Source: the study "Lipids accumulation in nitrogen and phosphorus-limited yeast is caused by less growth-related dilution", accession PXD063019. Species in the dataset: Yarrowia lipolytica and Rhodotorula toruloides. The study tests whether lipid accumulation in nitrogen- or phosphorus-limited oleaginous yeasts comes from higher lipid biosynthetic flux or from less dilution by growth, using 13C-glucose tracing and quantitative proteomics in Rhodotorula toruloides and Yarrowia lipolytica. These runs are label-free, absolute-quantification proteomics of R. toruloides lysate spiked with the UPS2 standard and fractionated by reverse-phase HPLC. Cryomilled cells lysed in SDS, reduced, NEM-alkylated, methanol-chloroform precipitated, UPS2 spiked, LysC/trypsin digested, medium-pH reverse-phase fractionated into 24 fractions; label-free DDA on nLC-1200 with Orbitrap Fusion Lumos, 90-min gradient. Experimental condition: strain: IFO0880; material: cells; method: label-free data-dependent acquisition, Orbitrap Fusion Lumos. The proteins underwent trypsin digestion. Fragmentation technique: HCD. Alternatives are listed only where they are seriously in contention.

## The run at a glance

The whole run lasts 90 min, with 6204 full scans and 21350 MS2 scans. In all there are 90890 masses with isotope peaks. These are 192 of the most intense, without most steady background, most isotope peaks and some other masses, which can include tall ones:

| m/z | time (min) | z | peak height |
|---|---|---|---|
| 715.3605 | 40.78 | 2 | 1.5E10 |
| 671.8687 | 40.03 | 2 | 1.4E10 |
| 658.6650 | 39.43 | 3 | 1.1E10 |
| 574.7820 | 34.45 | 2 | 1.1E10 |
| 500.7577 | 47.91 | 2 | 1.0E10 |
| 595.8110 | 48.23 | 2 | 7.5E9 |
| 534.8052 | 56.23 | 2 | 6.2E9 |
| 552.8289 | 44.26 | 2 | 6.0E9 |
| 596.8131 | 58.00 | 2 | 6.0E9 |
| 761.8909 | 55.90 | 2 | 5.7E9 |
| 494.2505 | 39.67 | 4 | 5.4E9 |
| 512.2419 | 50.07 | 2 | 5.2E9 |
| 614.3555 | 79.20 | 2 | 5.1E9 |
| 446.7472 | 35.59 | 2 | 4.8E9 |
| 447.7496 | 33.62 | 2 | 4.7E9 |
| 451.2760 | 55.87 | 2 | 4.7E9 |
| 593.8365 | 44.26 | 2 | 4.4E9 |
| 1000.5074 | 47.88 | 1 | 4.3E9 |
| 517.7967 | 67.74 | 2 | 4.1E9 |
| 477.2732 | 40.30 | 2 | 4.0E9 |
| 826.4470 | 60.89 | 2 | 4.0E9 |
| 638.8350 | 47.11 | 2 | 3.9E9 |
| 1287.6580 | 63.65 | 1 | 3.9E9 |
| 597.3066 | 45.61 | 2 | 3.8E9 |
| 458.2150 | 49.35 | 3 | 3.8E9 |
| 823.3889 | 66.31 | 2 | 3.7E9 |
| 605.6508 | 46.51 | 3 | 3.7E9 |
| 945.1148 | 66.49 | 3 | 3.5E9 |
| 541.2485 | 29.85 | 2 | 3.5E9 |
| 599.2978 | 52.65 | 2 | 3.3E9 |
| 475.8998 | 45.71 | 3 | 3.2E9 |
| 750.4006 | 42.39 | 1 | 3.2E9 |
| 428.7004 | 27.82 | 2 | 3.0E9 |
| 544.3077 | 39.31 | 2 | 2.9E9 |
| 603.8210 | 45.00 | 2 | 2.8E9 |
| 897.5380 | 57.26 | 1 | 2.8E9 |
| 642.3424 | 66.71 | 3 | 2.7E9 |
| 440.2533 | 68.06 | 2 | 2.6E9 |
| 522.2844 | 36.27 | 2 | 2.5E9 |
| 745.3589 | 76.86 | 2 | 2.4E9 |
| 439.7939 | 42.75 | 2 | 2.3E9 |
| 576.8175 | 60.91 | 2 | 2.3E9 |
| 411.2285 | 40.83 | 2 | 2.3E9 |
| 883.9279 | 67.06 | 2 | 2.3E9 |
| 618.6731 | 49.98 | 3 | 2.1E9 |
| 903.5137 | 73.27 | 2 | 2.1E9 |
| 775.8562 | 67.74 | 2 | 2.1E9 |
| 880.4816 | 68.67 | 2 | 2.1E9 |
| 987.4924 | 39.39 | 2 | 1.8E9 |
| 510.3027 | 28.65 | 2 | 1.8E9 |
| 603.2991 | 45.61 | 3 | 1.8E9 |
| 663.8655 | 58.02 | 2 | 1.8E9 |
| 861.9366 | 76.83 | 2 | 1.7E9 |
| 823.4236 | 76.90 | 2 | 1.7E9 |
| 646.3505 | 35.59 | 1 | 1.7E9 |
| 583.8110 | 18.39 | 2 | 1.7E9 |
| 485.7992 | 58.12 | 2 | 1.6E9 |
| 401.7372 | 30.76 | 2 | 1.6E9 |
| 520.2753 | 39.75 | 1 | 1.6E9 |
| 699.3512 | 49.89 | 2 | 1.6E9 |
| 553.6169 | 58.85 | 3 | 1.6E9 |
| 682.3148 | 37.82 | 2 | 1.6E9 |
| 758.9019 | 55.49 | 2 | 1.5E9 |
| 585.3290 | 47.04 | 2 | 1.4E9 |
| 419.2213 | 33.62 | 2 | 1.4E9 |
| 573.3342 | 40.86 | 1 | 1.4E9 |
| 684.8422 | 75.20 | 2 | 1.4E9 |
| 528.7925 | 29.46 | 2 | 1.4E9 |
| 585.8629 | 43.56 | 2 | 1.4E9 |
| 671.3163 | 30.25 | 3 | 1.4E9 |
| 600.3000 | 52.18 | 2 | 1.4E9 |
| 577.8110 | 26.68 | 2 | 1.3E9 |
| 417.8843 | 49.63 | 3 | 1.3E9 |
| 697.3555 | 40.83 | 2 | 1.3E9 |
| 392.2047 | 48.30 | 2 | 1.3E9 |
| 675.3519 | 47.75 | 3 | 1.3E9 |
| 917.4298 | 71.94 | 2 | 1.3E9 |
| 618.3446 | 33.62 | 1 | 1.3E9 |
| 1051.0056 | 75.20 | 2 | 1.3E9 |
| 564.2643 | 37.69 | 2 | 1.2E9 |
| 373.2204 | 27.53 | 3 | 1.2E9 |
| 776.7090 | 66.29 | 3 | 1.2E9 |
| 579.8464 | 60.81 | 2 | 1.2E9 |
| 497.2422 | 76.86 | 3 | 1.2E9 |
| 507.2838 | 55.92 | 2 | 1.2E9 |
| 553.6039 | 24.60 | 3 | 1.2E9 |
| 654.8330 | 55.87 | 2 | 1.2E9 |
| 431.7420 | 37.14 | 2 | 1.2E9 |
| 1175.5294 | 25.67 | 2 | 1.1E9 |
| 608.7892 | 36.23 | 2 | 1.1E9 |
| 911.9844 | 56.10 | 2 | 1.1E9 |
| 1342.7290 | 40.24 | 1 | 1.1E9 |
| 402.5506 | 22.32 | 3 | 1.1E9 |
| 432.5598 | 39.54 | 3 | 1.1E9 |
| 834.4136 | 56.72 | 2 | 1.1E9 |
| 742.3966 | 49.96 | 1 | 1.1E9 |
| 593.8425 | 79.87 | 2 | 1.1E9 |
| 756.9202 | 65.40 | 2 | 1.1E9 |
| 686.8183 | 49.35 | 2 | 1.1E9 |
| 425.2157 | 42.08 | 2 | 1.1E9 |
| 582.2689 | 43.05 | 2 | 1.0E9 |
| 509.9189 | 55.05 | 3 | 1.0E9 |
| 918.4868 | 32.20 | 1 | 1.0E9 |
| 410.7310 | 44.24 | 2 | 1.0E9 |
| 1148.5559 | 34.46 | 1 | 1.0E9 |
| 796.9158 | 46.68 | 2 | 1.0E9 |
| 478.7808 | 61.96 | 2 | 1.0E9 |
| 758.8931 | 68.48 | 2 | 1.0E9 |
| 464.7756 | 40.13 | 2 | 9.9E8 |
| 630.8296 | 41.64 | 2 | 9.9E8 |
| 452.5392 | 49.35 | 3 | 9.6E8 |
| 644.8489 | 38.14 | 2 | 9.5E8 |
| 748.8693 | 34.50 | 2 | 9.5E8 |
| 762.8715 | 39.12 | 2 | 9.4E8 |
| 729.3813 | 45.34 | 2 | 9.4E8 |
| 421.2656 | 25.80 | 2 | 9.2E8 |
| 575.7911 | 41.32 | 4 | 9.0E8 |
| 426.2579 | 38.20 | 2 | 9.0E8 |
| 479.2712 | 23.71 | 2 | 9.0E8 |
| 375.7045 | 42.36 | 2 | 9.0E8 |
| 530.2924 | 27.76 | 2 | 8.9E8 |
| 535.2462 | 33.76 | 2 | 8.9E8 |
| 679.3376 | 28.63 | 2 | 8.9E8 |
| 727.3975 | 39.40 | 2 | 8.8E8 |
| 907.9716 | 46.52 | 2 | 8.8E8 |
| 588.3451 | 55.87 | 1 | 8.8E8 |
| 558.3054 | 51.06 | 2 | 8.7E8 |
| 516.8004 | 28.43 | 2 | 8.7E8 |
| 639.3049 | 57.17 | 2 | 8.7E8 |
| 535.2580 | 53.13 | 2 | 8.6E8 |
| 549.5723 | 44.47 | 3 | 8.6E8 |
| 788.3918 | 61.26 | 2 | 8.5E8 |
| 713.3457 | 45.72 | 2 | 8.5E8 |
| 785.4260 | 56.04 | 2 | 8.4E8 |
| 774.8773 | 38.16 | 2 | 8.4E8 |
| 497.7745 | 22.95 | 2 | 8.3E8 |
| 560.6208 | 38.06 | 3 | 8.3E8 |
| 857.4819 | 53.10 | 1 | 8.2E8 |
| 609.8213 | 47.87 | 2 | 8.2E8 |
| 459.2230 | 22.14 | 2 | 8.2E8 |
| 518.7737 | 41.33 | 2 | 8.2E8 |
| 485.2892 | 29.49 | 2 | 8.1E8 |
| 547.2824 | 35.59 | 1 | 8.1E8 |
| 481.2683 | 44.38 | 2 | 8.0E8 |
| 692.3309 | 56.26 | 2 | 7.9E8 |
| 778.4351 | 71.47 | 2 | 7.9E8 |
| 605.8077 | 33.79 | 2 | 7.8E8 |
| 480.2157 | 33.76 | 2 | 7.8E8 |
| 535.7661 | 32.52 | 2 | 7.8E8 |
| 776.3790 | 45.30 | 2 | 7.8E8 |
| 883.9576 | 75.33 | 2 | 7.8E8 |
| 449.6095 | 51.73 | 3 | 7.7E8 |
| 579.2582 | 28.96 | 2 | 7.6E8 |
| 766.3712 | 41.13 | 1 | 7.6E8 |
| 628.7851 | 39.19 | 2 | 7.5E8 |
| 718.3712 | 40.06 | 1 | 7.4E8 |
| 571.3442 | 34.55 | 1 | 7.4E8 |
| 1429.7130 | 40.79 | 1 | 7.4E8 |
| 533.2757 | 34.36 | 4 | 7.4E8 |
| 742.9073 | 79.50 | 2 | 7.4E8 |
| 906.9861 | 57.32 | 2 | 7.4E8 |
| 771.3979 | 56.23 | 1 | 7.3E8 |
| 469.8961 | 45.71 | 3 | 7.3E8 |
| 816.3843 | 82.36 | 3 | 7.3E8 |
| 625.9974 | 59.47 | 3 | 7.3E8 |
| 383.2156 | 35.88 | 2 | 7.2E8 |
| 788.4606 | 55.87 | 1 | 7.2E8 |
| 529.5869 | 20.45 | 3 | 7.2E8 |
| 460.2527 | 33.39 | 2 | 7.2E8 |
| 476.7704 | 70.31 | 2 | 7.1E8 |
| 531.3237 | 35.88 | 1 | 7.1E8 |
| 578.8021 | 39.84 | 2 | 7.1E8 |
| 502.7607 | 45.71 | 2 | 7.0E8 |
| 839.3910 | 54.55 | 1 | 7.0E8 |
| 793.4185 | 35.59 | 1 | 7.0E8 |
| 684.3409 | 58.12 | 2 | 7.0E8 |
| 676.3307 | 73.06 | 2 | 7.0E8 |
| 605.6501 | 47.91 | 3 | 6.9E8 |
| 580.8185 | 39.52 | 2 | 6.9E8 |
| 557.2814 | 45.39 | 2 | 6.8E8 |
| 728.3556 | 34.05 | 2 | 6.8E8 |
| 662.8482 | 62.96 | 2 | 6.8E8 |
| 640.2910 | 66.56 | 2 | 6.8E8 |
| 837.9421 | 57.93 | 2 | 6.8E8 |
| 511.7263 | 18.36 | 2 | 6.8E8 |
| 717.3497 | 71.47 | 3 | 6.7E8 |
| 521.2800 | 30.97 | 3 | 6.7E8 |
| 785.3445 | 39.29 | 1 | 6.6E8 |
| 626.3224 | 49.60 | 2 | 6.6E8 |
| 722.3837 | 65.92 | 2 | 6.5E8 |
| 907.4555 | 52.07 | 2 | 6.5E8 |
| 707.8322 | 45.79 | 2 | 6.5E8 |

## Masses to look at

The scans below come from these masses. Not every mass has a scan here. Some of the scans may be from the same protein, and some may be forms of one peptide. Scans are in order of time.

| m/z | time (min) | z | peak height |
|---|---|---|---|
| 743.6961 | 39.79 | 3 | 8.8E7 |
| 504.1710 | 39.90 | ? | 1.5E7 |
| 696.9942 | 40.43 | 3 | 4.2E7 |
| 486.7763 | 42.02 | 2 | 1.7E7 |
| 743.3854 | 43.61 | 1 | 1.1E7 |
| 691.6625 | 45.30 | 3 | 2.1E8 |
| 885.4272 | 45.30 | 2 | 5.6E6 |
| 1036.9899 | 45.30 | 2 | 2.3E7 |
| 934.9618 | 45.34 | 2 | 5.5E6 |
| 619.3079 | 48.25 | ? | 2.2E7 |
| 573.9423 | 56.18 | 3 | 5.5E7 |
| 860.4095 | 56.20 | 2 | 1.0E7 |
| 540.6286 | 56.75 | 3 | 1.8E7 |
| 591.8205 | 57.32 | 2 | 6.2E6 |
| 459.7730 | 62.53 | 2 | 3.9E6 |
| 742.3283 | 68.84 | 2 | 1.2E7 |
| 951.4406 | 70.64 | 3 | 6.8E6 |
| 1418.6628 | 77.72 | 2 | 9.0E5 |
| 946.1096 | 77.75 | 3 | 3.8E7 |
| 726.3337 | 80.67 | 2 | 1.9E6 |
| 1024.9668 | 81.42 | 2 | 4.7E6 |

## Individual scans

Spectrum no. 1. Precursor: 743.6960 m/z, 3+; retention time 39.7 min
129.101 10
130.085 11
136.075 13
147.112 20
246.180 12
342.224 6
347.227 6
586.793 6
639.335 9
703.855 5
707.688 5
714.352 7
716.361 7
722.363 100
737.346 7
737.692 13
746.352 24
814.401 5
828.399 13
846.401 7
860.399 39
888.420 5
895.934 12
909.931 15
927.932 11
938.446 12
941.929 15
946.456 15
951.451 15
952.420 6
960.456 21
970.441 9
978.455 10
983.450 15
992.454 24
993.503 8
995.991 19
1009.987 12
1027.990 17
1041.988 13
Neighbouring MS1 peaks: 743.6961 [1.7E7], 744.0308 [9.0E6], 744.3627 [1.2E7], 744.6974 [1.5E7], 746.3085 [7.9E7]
Ion assignments: 147.112 = y1 +K, 246.180 = y2 +V, 347.227 = y3 +T, 993.503 = y9, 639.335 = y11(2+) +QR, 703.855 = y12(2+) +E, 952.420 = b8, 746.352 = b13(2+), 860.399 = b15(2+) +PM, 941.929 = b16(2+) +Y, 992.454 = b17(2+) +T, 1041.988 = b18(2+) +V, 129.101 = y1-18, 130.085 = y1-17, 1027.990 = y18-18(2+), 888.420 = b8-64, 737.346 = b13-18(2+), 983.450 = b17-18(2+), 722.363 = parent-64(3+), 737.692 = parent-18(3+), 136.075 = imm. Y
Sequences that fit:
- RGM[Oxidation]VFSEEQRPGTPMYTVK (fairly confident, 90%)
From: Elongation factor 2 (AAT19DRAFT_14093, A0A2T0AAN7)

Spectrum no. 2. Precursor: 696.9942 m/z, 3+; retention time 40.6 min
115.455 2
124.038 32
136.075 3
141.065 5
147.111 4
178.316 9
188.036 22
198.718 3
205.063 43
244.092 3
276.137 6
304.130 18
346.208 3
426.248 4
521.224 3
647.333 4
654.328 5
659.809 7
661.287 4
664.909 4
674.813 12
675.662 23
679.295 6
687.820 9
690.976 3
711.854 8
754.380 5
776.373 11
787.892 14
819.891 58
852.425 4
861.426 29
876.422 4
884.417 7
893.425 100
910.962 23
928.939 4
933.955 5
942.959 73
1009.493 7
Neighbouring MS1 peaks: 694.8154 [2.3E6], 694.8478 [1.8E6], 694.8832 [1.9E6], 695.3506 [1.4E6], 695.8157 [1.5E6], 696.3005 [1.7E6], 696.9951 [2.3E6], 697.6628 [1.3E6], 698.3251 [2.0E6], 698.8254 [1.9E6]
Ion assignments: 147.111 = y1 +K, 754.380 = y6, 1009.493 = y9 +PGT, 647.333 = y11(2+) +QR, 711.854 = y12(2+) +E, 776.373 = y13(2+) +E, 819.891 = y14(2+) +S, 893.425 = y15(2+) +F, 942.959 = y16(2+) +V, 205.063 = b2 +GM[Oxidation], 304.130 = b3 +V, 787.892 = y14-64(2+), 861.426 = y15-64(2+), 884.417 = y15-18(2+), 910.962 = y16-64(2+), 933.955 = y16-18(2+), 141.065 = b2-64, 276.137 = a3, 675.662 = parent-64(3+), 136.075 = imm. Y
Sequences that fit:
- GM[Oxidation]VFSEEQRPGTPM[Oxidation]YTVK (confident, 99%)
From: Elongation factor 2 (AAT19DRAFT_14093, A0A2T0AAN7)

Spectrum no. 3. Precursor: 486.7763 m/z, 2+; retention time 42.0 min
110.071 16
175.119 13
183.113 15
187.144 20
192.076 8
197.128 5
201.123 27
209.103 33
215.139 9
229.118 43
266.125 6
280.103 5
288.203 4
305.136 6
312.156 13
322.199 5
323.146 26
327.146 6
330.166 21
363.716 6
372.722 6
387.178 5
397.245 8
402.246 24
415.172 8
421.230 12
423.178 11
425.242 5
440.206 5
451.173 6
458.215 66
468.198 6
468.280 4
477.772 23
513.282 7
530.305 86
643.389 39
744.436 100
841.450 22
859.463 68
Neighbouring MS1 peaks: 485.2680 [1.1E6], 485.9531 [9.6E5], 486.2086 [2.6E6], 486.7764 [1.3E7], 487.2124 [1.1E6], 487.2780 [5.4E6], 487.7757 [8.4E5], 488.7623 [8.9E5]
Ion assignments: 175.119 = y1 +R, 288.203 = y2 +L, 402.246 = y3 +N, 530.305 = y4 +Q, 643.389 = y5 +L, 322.199 = y5(2+), 744.436 = y6 +T, 372.722 = y6(2+), 859.463 = y7 +D, 229.118 = b2 +LD, 330.166 = b3 +T, 513.282 = y4-17, 363.716 = y6-18(2+), 841.450 = y7-18, 421.230 = y7-18(2+), 312.156 = b3-18, 425.242 = b4-18, 201.123 = a2, 477.772 = parent-18(2+), 187.144 = int. TL-28, 197.128 = int. TL-18, 215.139 = int. TL
Sequences that fit:
- LDTLQNLR (confident, 99%)
From: BY PROTMAP: gi|342319092|gb|EGU11043.1| Ras-related GTP-binding protein C [Rhodotorula glutinis ATCC 204091] (FGENESH: predicted gene_3.152, A0A0K3CBD5)

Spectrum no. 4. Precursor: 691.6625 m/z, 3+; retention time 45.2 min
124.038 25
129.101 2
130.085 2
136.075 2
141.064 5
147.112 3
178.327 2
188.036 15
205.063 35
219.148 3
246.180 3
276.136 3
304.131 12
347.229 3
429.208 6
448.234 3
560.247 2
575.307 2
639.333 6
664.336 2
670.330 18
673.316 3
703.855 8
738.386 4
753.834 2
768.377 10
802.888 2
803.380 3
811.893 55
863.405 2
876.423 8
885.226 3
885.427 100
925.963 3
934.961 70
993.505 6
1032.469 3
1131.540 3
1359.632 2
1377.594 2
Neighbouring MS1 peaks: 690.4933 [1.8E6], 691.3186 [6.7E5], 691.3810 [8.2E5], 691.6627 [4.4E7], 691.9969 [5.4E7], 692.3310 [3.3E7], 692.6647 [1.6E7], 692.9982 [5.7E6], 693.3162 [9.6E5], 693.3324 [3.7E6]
Against scan 2, the neutral mass is about 16.00 Da lighter. Recurring here: scan 2's b2, b3 and y1. Shifted by that mass, divided by the ion's charge: scan 2's y6 to 738.386, y9 to 993.505, y11(2+) to 639.333, y12(2+) to 703.855, y13(2+) to 768.377.
Ion assignments: 147.112 = y1 +K, 246.180 = y2 +V, 347.229 = y3 +T, 738.386 = y6 +PMY, 993.505 = y9 +PGT, 575.307 = y10(2+) +R, 639.333 = y11(2+) +Q, 703.855 = y12(2+) +E, 768.377 = y13(2+) +E, 811.893 = y14(2+) +S, 885.427 = y15(2+) +F, 934.961 = y16(2+) +V, 205.063 = b2 +GM[Oxidation], 304.131 = b3 +V, 129.101 = y1-18, 130.085 = y1-17, 802.888 = y14-18(2+), 803.380 = y14-17(2+), 876.423 = y15-18(2+), 925.963 = y16-18(2+), 141.064 = b2-64, 276.136 = a3, 670.330 = parent-64(3+), 136.075 = imm. Y
Sequences that fit:
- GM[Oxidation]VFSEEQRPGTPMYTVK (confident, 99%)
From: Elongation factor 2 (AAT19DRAFT_14093, A0A2T0AAN7)

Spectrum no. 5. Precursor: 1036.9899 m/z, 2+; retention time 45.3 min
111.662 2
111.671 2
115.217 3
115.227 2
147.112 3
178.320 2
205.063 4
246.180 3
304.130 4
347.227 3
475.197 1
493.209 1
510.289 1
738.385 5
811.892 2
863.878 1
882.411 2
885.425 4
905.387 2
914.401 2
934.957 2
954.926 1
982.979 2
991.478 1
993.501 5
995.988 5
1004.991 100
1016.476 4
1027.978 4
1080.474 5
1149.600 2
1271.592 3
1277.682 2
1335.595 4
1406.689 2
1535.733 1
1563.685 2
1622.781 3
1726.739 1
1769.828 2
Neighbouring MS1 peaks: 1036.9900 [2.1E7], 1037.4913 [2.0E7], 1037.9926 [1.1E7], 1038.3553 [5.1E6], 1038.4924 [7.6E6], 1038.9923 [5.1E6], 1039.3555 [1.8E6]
The same neutral mass as scan 4, in a different charge state and at about the same time. Shared peaks include that scan's y1, y2, y3, y6, y9, y14(2+), y15(2+) and y16(2+).
Ion assignments: 147.112 = y1 +K, 246.180 = y2 +V, 347.227 = y3 +T, 510.289 = y4 +Y, 738.385 = y6 +PM, 993.501 = y9 +PGT, 1149.600 = y10 +R, 1406.689 = y12 +EQ, 1535.733 = y13 +E, 1622.781 = y14 +S, 811.892 = y14(2+), 1769.828 = y15 +F, 885.425 = y15(2+), 934.957 = y16(2+) +V, 205.063 = b2 +GM[Oxidation], 304.130 = b3 +V, 1080.474 = b9, 1335.595 = b12 +PGT, 1563.685 = b14 +PM, 1726.739 = b15 +Y, 863.878 = b15(2+), 914.401 = b16(2+) +T, 1016.476 = b9-64, 1271.592 = b12-64, 905.387 = b16-18(2+), 954.926 = b17-18(2+), 1004.991 = parent-64(2+), 1027.978 = parent-18(2+), 493.209 = int. TPMY
Sequences that fit:
- GM[Oxidation]VFSEEQRPGTPMYTVK (confident, 99%)
From: Elongation factor 2 (AAT19DRAFT_14093, A0A2T0AAN7)

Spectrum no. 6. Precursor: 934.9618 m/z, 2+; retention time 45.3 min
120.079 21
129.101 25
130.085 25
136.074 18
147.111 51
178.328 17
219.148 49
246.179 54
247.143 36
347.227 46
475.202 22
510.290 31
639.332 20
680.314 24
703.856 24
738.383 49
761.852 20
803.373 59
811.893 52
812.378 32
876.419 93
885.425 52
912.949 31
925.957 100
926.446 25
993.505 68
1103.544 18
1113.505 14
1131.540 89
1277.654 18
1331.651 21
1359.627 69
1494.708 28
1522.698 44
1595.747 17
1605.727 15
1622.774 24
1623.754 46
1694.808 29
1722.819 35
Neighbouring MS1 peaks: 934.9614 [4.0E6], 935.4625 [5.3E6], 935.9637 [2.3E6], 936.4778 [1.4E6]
Compared with scan 5, this peptide measures about 204.06 Da lighter. Shared peaks include that scan's y2, y3, y4, y6, y9, y14, y14(2+) and y15(2+). Shifted by that mass, divided by the ion's charge: that scan's b9 to 876.419 (b7 here), b12 to 1131.540 (b10 here), b14 to 1359.627 (b12 here), b15 to 1522.698 (b13 here), b15(2+) to 761.852 (b13(2+) here).
Ion assignments: 147.111 = y1 +K, 246.179 = y2 +V, 347.227 = y3 +T, 510.290 = y4 +Y, 738.383 = y6 +PM, 993.505 = y9 +PGT, 1277.654 = y11 +QR, 639.332 = y11(2+), 703.856 = y12(2+) +E, 1622.774 = y14 +SE, 811.893 = y14(2+), 885.425 = y15(2+) +F, 247.143 = b2 +VF, 876.419 = b7, 1131.540 = b10 +PGT, 1359.627 = b12 +PM, 680.314 = b12(2+), 1522.698 = b13 +Y, 761.852 = b13(2+), 1623.754 = b14 +T, 812.378 = b14(2+), 1722.819 = b15 +V, 129.101 = y1-18, 130.085 = y1-17, 1605.727 = b14-18, 803.373 = b14-18(2+), 219.148 = a2, 1103.544 = a10, 1494.708 = a13, 1595.747 = a14, 1694.808 = a15, 925.957 = parent-18(2+), 926.446 = parent-17(2+), 120.079 = imm. F, 136.074 = imm. Y
Sequences that fit:
- VFSEEQRPGTPMYTVK (confident, 99%)
From: Elongation factor 2 (AAT19DRAFT_14093, A0A2T0AAN7)

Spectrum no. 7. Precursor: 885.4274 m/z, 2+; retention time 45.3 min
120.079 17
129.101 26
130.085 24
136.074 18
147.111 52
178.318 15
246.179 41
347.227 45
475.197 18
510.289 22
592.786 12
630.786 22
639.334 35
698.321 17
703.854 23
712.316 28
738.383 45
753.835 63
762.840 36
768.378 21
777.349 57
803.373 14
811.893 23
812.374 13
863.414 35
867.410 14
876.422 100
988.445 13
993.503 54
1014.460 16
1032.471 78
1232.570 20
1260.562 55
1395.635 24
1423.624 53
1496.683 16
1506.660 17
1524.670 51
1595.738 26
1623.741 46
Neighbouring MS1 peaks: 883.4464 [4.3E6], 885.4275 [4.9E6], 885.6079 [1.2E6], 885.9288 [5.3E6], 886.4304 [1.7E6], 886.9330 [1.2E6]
Against scan 6, this peptide measures about 99.07 Da lighter. Shared peaks include scan 6's y2, y3, y4, y6, y9, y11(2+), y12(2+) and y14(2+). Moved by the same mass, divided by the ion's charge: scan 6's b7 to 777.349 (b6 here), b10 to 1032.471 (b9 here), b12 to 1260.562 (b11 here), b12(2+) to 630.786 (b11(2+) here), b13 to 1423.624 (b12 here).
Ion assignments: 147.111 = y1 +K, 246.179 = y2 +V, 347.227 = y3 +T, 510.289 = y4 +Y, 738.383 = y6 +PM, 993.503 = y9 +PGT, 639.334 = y11(2+) +QR, 703.854 = y12(2+) +E, 768.378 = y13(2+) +E, 811.893 = y14(2+) +S, 777.349 = b6, 1032.471 = b9 +PGT, 1260.562 = b11 +PM, 630.786 = b11(2+), 1423.624 = b12 +Y, 712.316 = b12(2+), 1524.670 = b13 +T, 762.840 = b13(2+), 1623.741 = b14 +V, 812.374 = b14(2+), 129.101 = y1-18, 130.085 = y1-17, 1014.460 = b9-18, 1506.660 = b13-18, 753.835 = b13-18(2+), 803.373 = b14-18(2+), 1232.570 = a11, 1395.635 = a12, 1496.683 = a13, 1595.738 = a14, 876.422 = parent-18(2+), 120.079 = imm. F, 136.074 = imm. Y
Sequences that fit:
- FSEEQRPGTPMYTVK (confident, 99%)
From: Elongation factor 2 (AAT19DRAFT_14093, A0A2T0AAN7)

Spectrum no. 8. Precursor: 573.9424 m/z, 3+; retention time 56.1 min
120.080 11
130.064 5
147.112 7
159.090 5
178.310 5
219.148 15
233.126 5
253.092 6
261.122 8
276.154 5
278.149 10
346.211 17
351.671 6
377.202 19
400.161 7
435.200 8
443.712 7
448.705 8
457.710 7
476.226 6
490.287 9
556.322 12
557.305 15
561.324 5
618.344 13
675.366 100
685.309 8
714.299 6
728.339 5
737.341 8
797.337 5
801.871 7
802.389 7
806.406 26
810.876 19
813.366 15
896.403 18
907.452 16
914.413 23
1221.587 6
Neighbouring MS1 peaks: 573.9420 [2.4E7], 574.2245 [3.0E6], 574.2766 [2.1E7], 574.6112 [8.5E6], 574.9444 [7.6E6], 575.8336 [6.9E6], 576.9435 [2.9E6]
Ion assignments: 147.112 = y1 +K, 276.154 = y2 +E, 377.202 = y3 +T, 490.287 = y4 +I, 561.324 = y5 +A, 618.344 = y6 +G, 675.366 = y7 +G, 806.406 = y8 +M, 907.452 = y9 +T, 1221.587 = y11 +WQ, 737.341 = y13(2+) +DH, 810.876 = y14(2+) +F, 685.309 = b5, 813.366 = b6 +Q, 914.413 = b7 +T, 457.710 = b7(2+), 728.339 = y13-18(2+), 801.871 = y14-18(2+), 896.403 = b7-18, 448.705 = b7-18(2+), 219.148 = a2, 253.092 = int. DH, 400.161 = int. FDH, 120.080 = imm. F, 159.090 = imm. W
Sequences that fit:
- VFDHWQTMGGAITEK (confident, 99%)
From: Elongation factor 2 (AAT19DRAFT_14093, A0A2T0AAN7)

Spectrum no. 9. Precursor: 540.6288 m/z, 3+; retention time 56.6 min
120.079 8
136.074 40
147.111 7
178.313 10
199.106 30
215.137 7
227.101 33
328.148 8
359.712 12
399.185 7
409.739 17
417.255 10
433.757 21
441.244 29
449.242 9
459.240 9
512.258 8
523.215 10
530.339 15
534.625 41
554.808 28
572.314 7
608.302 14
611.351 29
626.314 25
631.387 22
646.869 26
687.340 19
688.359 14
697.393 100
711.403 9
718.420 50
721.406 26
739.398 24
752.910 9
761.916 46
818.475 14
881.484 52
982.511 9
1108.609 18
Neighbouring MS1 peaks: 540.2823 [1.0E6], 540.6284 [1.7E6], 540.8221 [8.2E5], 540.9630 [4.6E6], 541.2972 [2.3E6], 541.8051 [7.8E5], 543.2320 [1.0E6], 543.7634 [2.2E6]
Ion assignments: 147.111 = y1 +K, 417.255 = y3 +NR, 530.339 = y4 +L, 631.387 = y5 +T, 718.420 = y6 +S, 359.712 = y6(2+), 881.484 = y7 +Y, 441.244 = y7(2+), 1108.609 = y10 +GGI, 554.808 = y10(2+), 611.351 = y11(2+) +L, 646.869 = y12(2+) +A, 697.393 = y13(2+) +T, 761.916 = y14(2+) +E, 227.101 = b2 +PE, 328.148 = b3 +T, 399.185 = b4 +A, 626.314 = b7 +LGG, 739.398 = b8 +I, 752.910 = y14-18(2+), 608.302 = b7-18, 199.106 = a2, 711.403 = a8, 534.625 = parent-18(3+), 215.137 = int. TL, 136.074 = imm. Y
Sequences that fit:
- PETALGGIYSTLNRK (confident, 99%)
From: Elongation factor 2 (AAT19DRAFT_14093, A0A2T0AAN7)

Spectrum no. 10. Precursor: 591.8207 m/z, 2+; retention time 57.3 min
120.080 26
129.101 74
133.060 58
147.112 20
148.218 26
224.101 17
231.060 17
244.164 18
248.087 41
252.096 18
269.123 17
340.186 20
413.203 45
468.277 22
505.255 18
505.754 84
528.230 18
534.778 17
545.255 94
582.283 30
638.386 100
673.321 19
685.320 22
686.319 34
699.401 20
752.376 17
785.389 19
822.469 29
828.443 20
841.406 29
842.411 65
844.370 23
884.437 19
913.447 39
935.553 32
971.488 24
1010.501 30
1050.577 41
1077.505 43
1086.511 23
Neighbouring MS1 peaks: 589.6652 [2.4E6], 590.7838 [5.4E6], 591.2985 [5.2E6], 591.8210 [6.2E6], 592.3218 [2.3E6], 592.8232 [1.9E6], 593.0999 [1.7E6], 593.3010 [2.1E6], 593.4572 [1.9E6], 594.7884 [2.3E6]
Ion assignments: 133.060 = y1 +N, 248.087 = y2 +D, 545.255 = y5 +PSL, 884.437 = y8 +PEI, 638.386 = b6, 822.469 = b8 +PS, 935.553 = b9 +L, 468.277 = b9(2+), 1050.577 = b10 +D, 231.060 = y2-17, 528.230 = y5-17, 340.186 = int. PEI, 413.203 = int. PSLD
Sequences that fit:
- GLKPEIPSLDN (confident, 99%)
From: Elongation factor 2 (AAT19DRAFT_14093, A0A2T0AAN7)

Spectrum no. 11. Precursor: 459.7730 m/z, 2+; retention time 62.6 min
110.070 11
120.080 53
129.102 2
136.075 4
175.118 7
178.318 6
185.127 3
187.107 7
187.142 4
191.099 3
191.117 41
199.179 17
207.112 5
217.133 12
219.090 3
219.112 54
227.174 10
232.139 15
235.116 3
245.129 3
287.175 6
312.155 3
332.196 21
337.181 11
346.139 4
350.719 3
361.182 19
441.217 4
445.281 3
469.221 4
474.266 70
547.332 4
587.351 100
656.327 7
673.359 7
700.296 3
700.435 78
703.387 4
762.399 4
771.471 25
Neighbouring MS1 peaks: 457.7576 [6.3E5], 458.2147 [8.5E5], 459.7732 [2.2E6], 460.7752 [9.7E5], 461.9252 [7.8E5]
Ion assignments: 175.118 = y1 +R, 232.139 = y2 +G, 361.182 = y3 +E, 474.266 = y4 +I, 587.351 = y5 +L, 700.435 = y6 +I, 350.719 = y6(2+), 771.471 = y7 +A, 219.112 = b2 +FA, 332.196 = b3 +I, 445.281 = b4 +L, 191.117 = a2, 185.127 = int. AI, 199.179 = int. IL-28, 227.174 = int. IL, 120.080 = imm. F
Sequences that fit:
- FAILIEGR (confident, 99%)
From: BY PROTMAP: gi|342319092|gb|EGU11043.1| Ras-related GTP-binding protein C [Rhodotorula glutinis ATCC 204091] (FGENESH: predicted gene_3.152, A0A0K3CBD5)

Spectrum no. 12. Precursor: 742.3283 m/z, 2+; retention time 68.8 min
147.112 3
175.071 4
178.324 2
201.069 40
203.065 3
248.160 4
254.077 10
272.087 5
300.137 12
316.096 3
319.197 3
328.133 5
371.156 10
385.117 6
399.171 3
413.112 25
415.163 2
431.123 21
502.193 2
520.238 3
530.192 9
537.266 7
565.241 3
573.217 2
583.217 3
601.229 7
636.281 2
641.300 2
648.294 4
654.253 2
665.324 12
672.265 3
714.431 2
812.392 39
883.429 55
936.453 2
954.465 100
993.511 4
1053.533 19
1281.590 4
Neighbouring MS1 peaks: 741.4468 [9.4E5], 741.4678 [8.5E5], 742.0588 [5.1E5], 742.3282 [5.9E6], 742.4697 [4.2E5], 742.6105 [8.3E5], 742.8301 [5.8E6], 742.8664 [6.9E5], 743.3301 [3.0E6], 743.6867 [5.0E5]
Ion assignments: 147.112 = y1 +K, 248.160 = y2 +T, 319.197 = y3 +A, 537.266 = y4 +W[Dioxidation], 665.324 = y5 +Q, 812.392 = y6 +F, 883.429 = y7 +A, 954.465 = y8 +A, 1053.533 = y9 +V, 1281.590 = y10 +C[Nethylmaleimide], 641.300 = y10(2+), 203.065 = b2 +DS, 431.123 = b3 +C[Nethylmaleimide], 530.192 = b4 +V, 601.229 = b5 +A, 672.265 = b6 +A, 520.238 = y4-17, 648.294 = y5-17, 936.453 = y8-18, 413.112 = b3-18, 583.217 = b5-18, 654.253 = b6-18, 175.071 = a2, 502.193 = a4, 300.137 = int. C[Nethylmaleimide]V-28, 316.096 = int. SC[Nethylmaleimide], 328.133 = int. C[Nethylmaleimide]V, 399.171 = int. C[Nethylmaleimide]VA, 415.163 = int. SC[Nethylmaleimide]V, 565.241 = int. AFQW[Dioxidation]
Sequences that fit:
- DSC[Nethylmaleimide]VAAFQW[Dioxidation]ATK (fairly confident, 90%)
From: Elongation factor 2 (AAT19DRAFT_14093, A0A2T0AAN7)

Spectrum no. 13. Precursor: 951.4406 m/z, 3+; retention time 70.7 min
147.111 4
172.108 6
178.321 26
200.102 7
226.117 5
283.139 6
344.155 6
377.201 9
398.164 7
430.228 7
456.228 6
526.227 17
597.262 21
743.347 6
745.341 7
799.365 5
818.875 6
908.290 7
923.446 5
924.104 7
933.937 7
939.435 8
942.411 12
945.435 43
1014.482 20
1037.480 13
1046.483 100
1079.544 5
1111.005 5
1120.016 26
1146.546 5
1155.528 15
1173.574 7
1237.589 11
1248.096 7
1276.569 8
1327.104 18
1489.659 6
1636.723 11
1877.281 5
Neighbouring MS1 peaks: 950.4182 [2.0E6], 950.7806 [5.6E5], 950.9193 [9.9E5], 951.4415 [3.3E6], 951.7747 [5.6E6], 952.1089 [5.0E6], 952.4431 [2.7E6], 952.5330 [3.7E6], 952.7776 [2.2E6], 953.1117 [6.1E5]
Ion assignments: 147.111 = y1 +K, 377.201 = y3 +TE, 923.446 = y9, 1237.589 = y11 +WQ, 1489.659 = y13 +DH, 745.341 = y13(2+), 1636.723 = y14 +F, 818.875 = y14(2+), 933.937 = y16(2+) +MV, 1046.483 = y18(2+) +PQ, 1120.016 = y19(2+) +F, 1155.528 = y20(2+) +A, 1248.096 = y22(2+) +GQ, 1276.569 = y23(2+) +G, 1327.104 = y24(2+) +T, 200.102 = b2 +QA, 1014.482 = y18-64(2+), 1037.480 = y18-18(2+), 1111.005 = y19-18(2+), 1146.546 = y20-18(2+), 283.139 = b3-18, 398.164 = b5-17, 526.227 = b6-17, 597.262 = b7-17, 743.347 = b8-18, 799.365 = b15-18(2+), 172.108 = a2, 945.435 = parent-18(3+), 226.117 = int. PQ, 344.155 = int. TGGQ, 456.228 = int. PQMV
Sequences that fit:
- QATGGQAFPQMVFDHWQTM[Oxidation]GGAITEK (confident, 99%)
From: Elongation factor 2 (AAT19DRAFT_14093, A0A2T0AAN7)

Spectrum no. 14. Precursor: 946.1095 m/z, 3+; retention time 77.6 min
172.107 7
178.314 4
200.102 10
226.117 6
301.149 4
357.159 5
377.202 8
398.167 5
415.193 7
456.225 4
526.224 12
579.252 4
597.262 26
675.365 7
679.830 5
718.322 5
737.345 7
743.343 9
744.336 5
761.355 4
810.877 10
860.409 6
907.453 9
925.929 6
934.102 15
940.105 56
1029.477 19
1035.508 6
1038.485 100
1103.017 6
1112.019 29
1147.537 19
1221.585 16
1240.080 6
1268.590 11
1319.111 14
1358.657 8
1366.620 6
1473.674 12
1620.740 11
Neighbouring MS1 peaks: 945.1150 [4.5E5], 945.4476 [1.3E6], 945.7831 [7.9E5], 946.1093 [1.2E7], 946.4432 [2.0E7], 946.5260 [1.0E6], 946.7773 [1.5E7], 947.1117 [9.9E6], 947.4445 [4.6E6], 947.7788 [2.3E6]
Relative to scan 13, this peptide measures about 15.99 Da lighter. The peaks in common include that scan's b2 and y3. Shifted by that mass, divided by the ion's charge: scan 13's y9 to 907.453, y11 to 1221.585, y13 to 1473.674, y13(2+) to 737.345, y14 to 1620.740.
Ion assignments: 377.202 = y3 +TEK, 675.365 = y7, 907.453 = y9 +TM, 1035.508 = y10 +Q, 1221.585 = y11 +W, 1358.657 = y12 +H, 679.830 = y12(2+), 1473.674 = y13 +D, 737.345 = y13(2+), 1620.740 = y14 +F, 810.877 = y14(2+), 860.409 = y15(2+) +V, 925.929 = y16(2+) +M, 1038.485 = y18(2+) +PQ, 1112.019 = y19(2+) +F, 1147.537 = y20(2+) +A, 1240.080 = y22(2+) +GQ, 1268.590 = y23(2+) +G, 1319.111 = y24(2+) +T, 200.102 = b2 +QA, 301.149 = b3 +T, 415.193 = b5 +GG, 761.355 = b8 +QAF, 1029.477 = y18-18(2+), 1103.017 = y19-18(2+), 398.167 = b5-17, 526.224 = b6-17, 597.262 = b7-17, 743.343 = b8-18, 744.336 = b8-17, 172.107 = a2, 940.105 = parent-18(3+), 226.117 = int. PQ, 357.159 = int. PQM, 456.225 = int. PQMV, 718.322 = int. PQMVFD
Sequences that fit:
- QATGGQAFPQMVFDHWQTMGGAITEK (confident, 99%)
From: Elongation factor 2 (AAT19DRAFT_14093, A0A2T0AAN7)

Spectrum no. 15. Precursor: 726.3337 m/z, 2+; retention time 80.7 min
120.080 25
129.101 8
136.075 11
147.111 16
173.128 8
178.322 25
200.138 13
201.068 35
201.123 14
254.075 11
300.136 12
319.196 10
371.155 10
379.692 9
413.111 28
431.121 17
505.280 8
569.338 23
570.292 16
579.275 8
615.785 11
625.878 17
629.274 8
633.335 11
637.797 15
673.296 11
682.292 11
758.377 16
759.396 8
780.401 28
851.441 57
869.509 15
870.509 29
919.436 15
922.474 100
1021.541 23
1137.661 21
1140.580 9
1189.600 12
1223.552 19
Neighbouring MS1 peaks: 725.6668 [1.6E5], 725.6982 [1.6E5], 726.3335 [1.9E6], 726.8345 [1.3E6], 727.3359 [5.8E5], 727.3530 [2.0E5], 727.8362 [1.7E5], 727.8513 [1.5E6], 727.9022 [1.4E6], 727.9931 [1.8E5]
Relative to scan 12, this peptide measures about 31.99 Da lighter. Shared peaks include scan 12's b3, y1 and y3. Shifted by that mass: that scan's y4 to 505.280, y5 to 633.335, y6 to 780.401, y7 to 851.441, y8 to 922.474.
Ion assignments: 147.111 = y1 +K, 319.196 = y3 +AT, 505.280 = y4 +W, 633.335 = y5 +Q, 780.401 = y6 +F, 851.441 = y7 +A, 922.474 = y8 +A, 1021.541 = y9 +V, 431.121 = b3 +DSC[Nethylmaleimide], 129.101 = y1-18, 413.111 = b3-18, 120.080 = imm. F
Sequences that fit:
- DSC[Nethylmaleimide]VAAFQWATK (confident, 99%)
From: Elongation factor 2 (AAT19DRAFT_14093, A0A2T0AAN7)

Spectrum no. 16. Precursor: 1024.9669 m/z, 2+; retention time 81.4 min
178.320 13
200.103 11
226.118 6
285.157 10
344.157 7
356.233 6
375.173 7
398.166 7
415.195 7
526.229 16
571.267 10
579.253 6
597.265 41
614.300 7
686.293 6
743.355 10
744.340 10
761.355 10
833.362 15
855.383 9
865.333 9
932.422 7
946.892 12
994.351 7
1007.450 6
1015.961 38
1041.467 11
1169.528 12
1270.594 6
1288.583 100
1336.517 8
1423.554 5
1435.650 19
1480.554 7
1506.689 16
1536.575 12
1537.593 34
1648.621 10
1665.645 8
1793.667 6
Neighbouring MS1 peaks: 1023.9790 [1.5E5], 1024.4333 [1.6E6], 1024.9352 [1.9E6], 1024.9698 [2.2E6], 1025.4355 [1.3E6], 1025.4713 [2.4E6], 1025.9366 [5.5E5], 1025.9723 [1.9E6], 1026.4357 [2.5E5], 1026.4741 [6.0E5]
Relative to scan 14, the neutral mass is about 787.39 Da lighter. Shared peaks include scan 14's b2, b5 and b8. Shifted by that mass: scan 14's y12 to 571.267 (y4 here), y13 to 686.293 (y5 here), y14 to 833.362 (y6 here).
Ion assignments: 571.267 = y4, 686.293 = y5 +D, 833.362 = y6 +F, 932.422 = y7 +V, 1288.583 = y10 +PQM, 1435.650 = y11 +F, 1506.689 = y12 +A, 200.103 = b2 +QA, 415.195 = b5 +TGG, 761.355 = b8 +QAF, 398.166 = b5-17, 526.229 = b6-17, 597.265 = b7-17, 743.355 = b8-18, 744.340 = b8-17, 1015.961 = parent-18(2+), 226.118 = int. PQ, 344.157 = int. TGGQ
Sequences that fit:
- QATGGQAFPQMVFDHWQT (confident, 99%)
From: Elongation factor 2 (AAT19DRAFT_14093, A0A2T0AAN7)

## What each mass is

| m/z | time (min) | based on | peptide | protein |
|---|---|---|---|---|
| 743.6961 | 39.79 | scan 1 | RGM[Oxidation]VFSEEQRPGTPMYTVK | Elongation factor 2 (A0A2T0AAN7) |
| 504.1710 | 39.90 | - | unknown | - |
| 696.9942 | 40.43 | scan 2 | GM[Oxidation]VFSEEQRPGTPM[Oxidation]YTVK | Elongation factor 2 (A0A2T0AAN7) |
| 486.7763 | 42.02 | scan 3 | LDTLQNLR | BY PROTMAP: gi|342319092|gb|EGU11043.1| Ras-related GTP-binding protein C [Rhodotorula glutinis ATCC 204091] (A0A0K3CBD5) |
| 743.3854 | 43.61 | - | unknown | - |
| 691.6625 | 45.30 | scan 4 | GM[Oxidation]VFSEEQRPGTPMYTVK | Elongation factor 2 (A0A2T0AAN7) |
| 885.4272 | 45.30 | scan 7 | FSEEQRPGTPMYTVK | Elongation factor 2 (A0A2T0AAN7) |
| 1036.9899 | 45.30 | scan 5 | GM[Oxidation]VFSEEQRPGTPMYTVK | Elongation factor 2 (A0A2T0AAN7) |
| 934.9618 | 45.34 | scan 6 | VFSEEQRPGTPMYTVK | Elongation factor 2 (A0A2T0AAN7) |
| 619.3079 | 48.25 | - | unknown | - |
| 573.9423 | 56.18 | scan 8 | VFDHWQTMGGAITEK | Elongation factor 2 (A0A2T0AAN7) |
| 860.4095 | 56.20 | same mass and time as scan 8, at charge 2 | VFDHWQTMGGAITEK | Elongation factor 2 (A0A2T0AAN7) |
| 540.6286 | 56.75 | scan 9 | PETALGGIYSTLNRK | Elongation factor 2 (A0A2T0AAN7) |
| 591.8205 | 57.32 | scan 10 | GLKPEIPSLDN | Elongation factor 2 (A0A2T0AAN7) |
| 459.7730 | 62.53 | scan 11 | FAILIEGR | BY PROTMAP: gi|342319092|gb|EGU11043.1| Ras-related GTP-binding protein C [Rhodotorula glutinis ATCC 204091] (A0A0K3CBD5) |
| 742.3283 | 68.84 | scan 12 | DSC[Nethylmaleimide]VAAFQW[Dioxidation]ATK | Elongation factor 2 (A0A2T0AAN7) |
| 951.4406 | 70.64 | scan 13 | QATGGQAFPQMVFDHWQTM[Oxidation]GGAITEK | Elongation factor 2 (A0A2T0AAN7) |
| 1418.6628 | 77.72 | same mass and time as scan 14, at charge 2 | QATGGQAFPQMVFDHWQTMGGAITEK | Elongation factor 2 (A0A2T0AAN7) |
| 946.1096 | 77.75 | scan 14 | QATGGQAFPQMVFDHWQTMGGAITEK | Elongation factor 2 (A0A2T0AAN7) |
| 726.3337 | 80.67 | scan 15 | DSC[Nethylmaleimide]VAAFQWATK | Elongation factor 2 (A0A2T0AAN7) |
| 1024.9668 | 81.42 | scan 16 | QATGGQAFPQMVFDHWQT | Elongation factor 2 (A0A2T0AAN7) |

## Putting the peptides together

- Scans 1, 2, 4, 5, 6, 7, 8, 9, 10, 12, 13, 14, 15 and 16: 10 peptides of Elongation factor 2 (AAT19DRAFT_14093, A0A2T0AAN7). These scans cover residues 705-716, 780-813, 830-855 and 871-881 of its 886 residues.
- Scans 3 and 11: 2 peptides of BY PROTMAP: gi|342319092|gb|EGU11043.1| Ras-related GTP-binding protein C [Rhodotorula glutinis ATCC 204091] (FGENESH: predicted gene_3.152, A0A0K3CBD5). These scans cover residues 69-76 and 770-777 of its 1034 residues.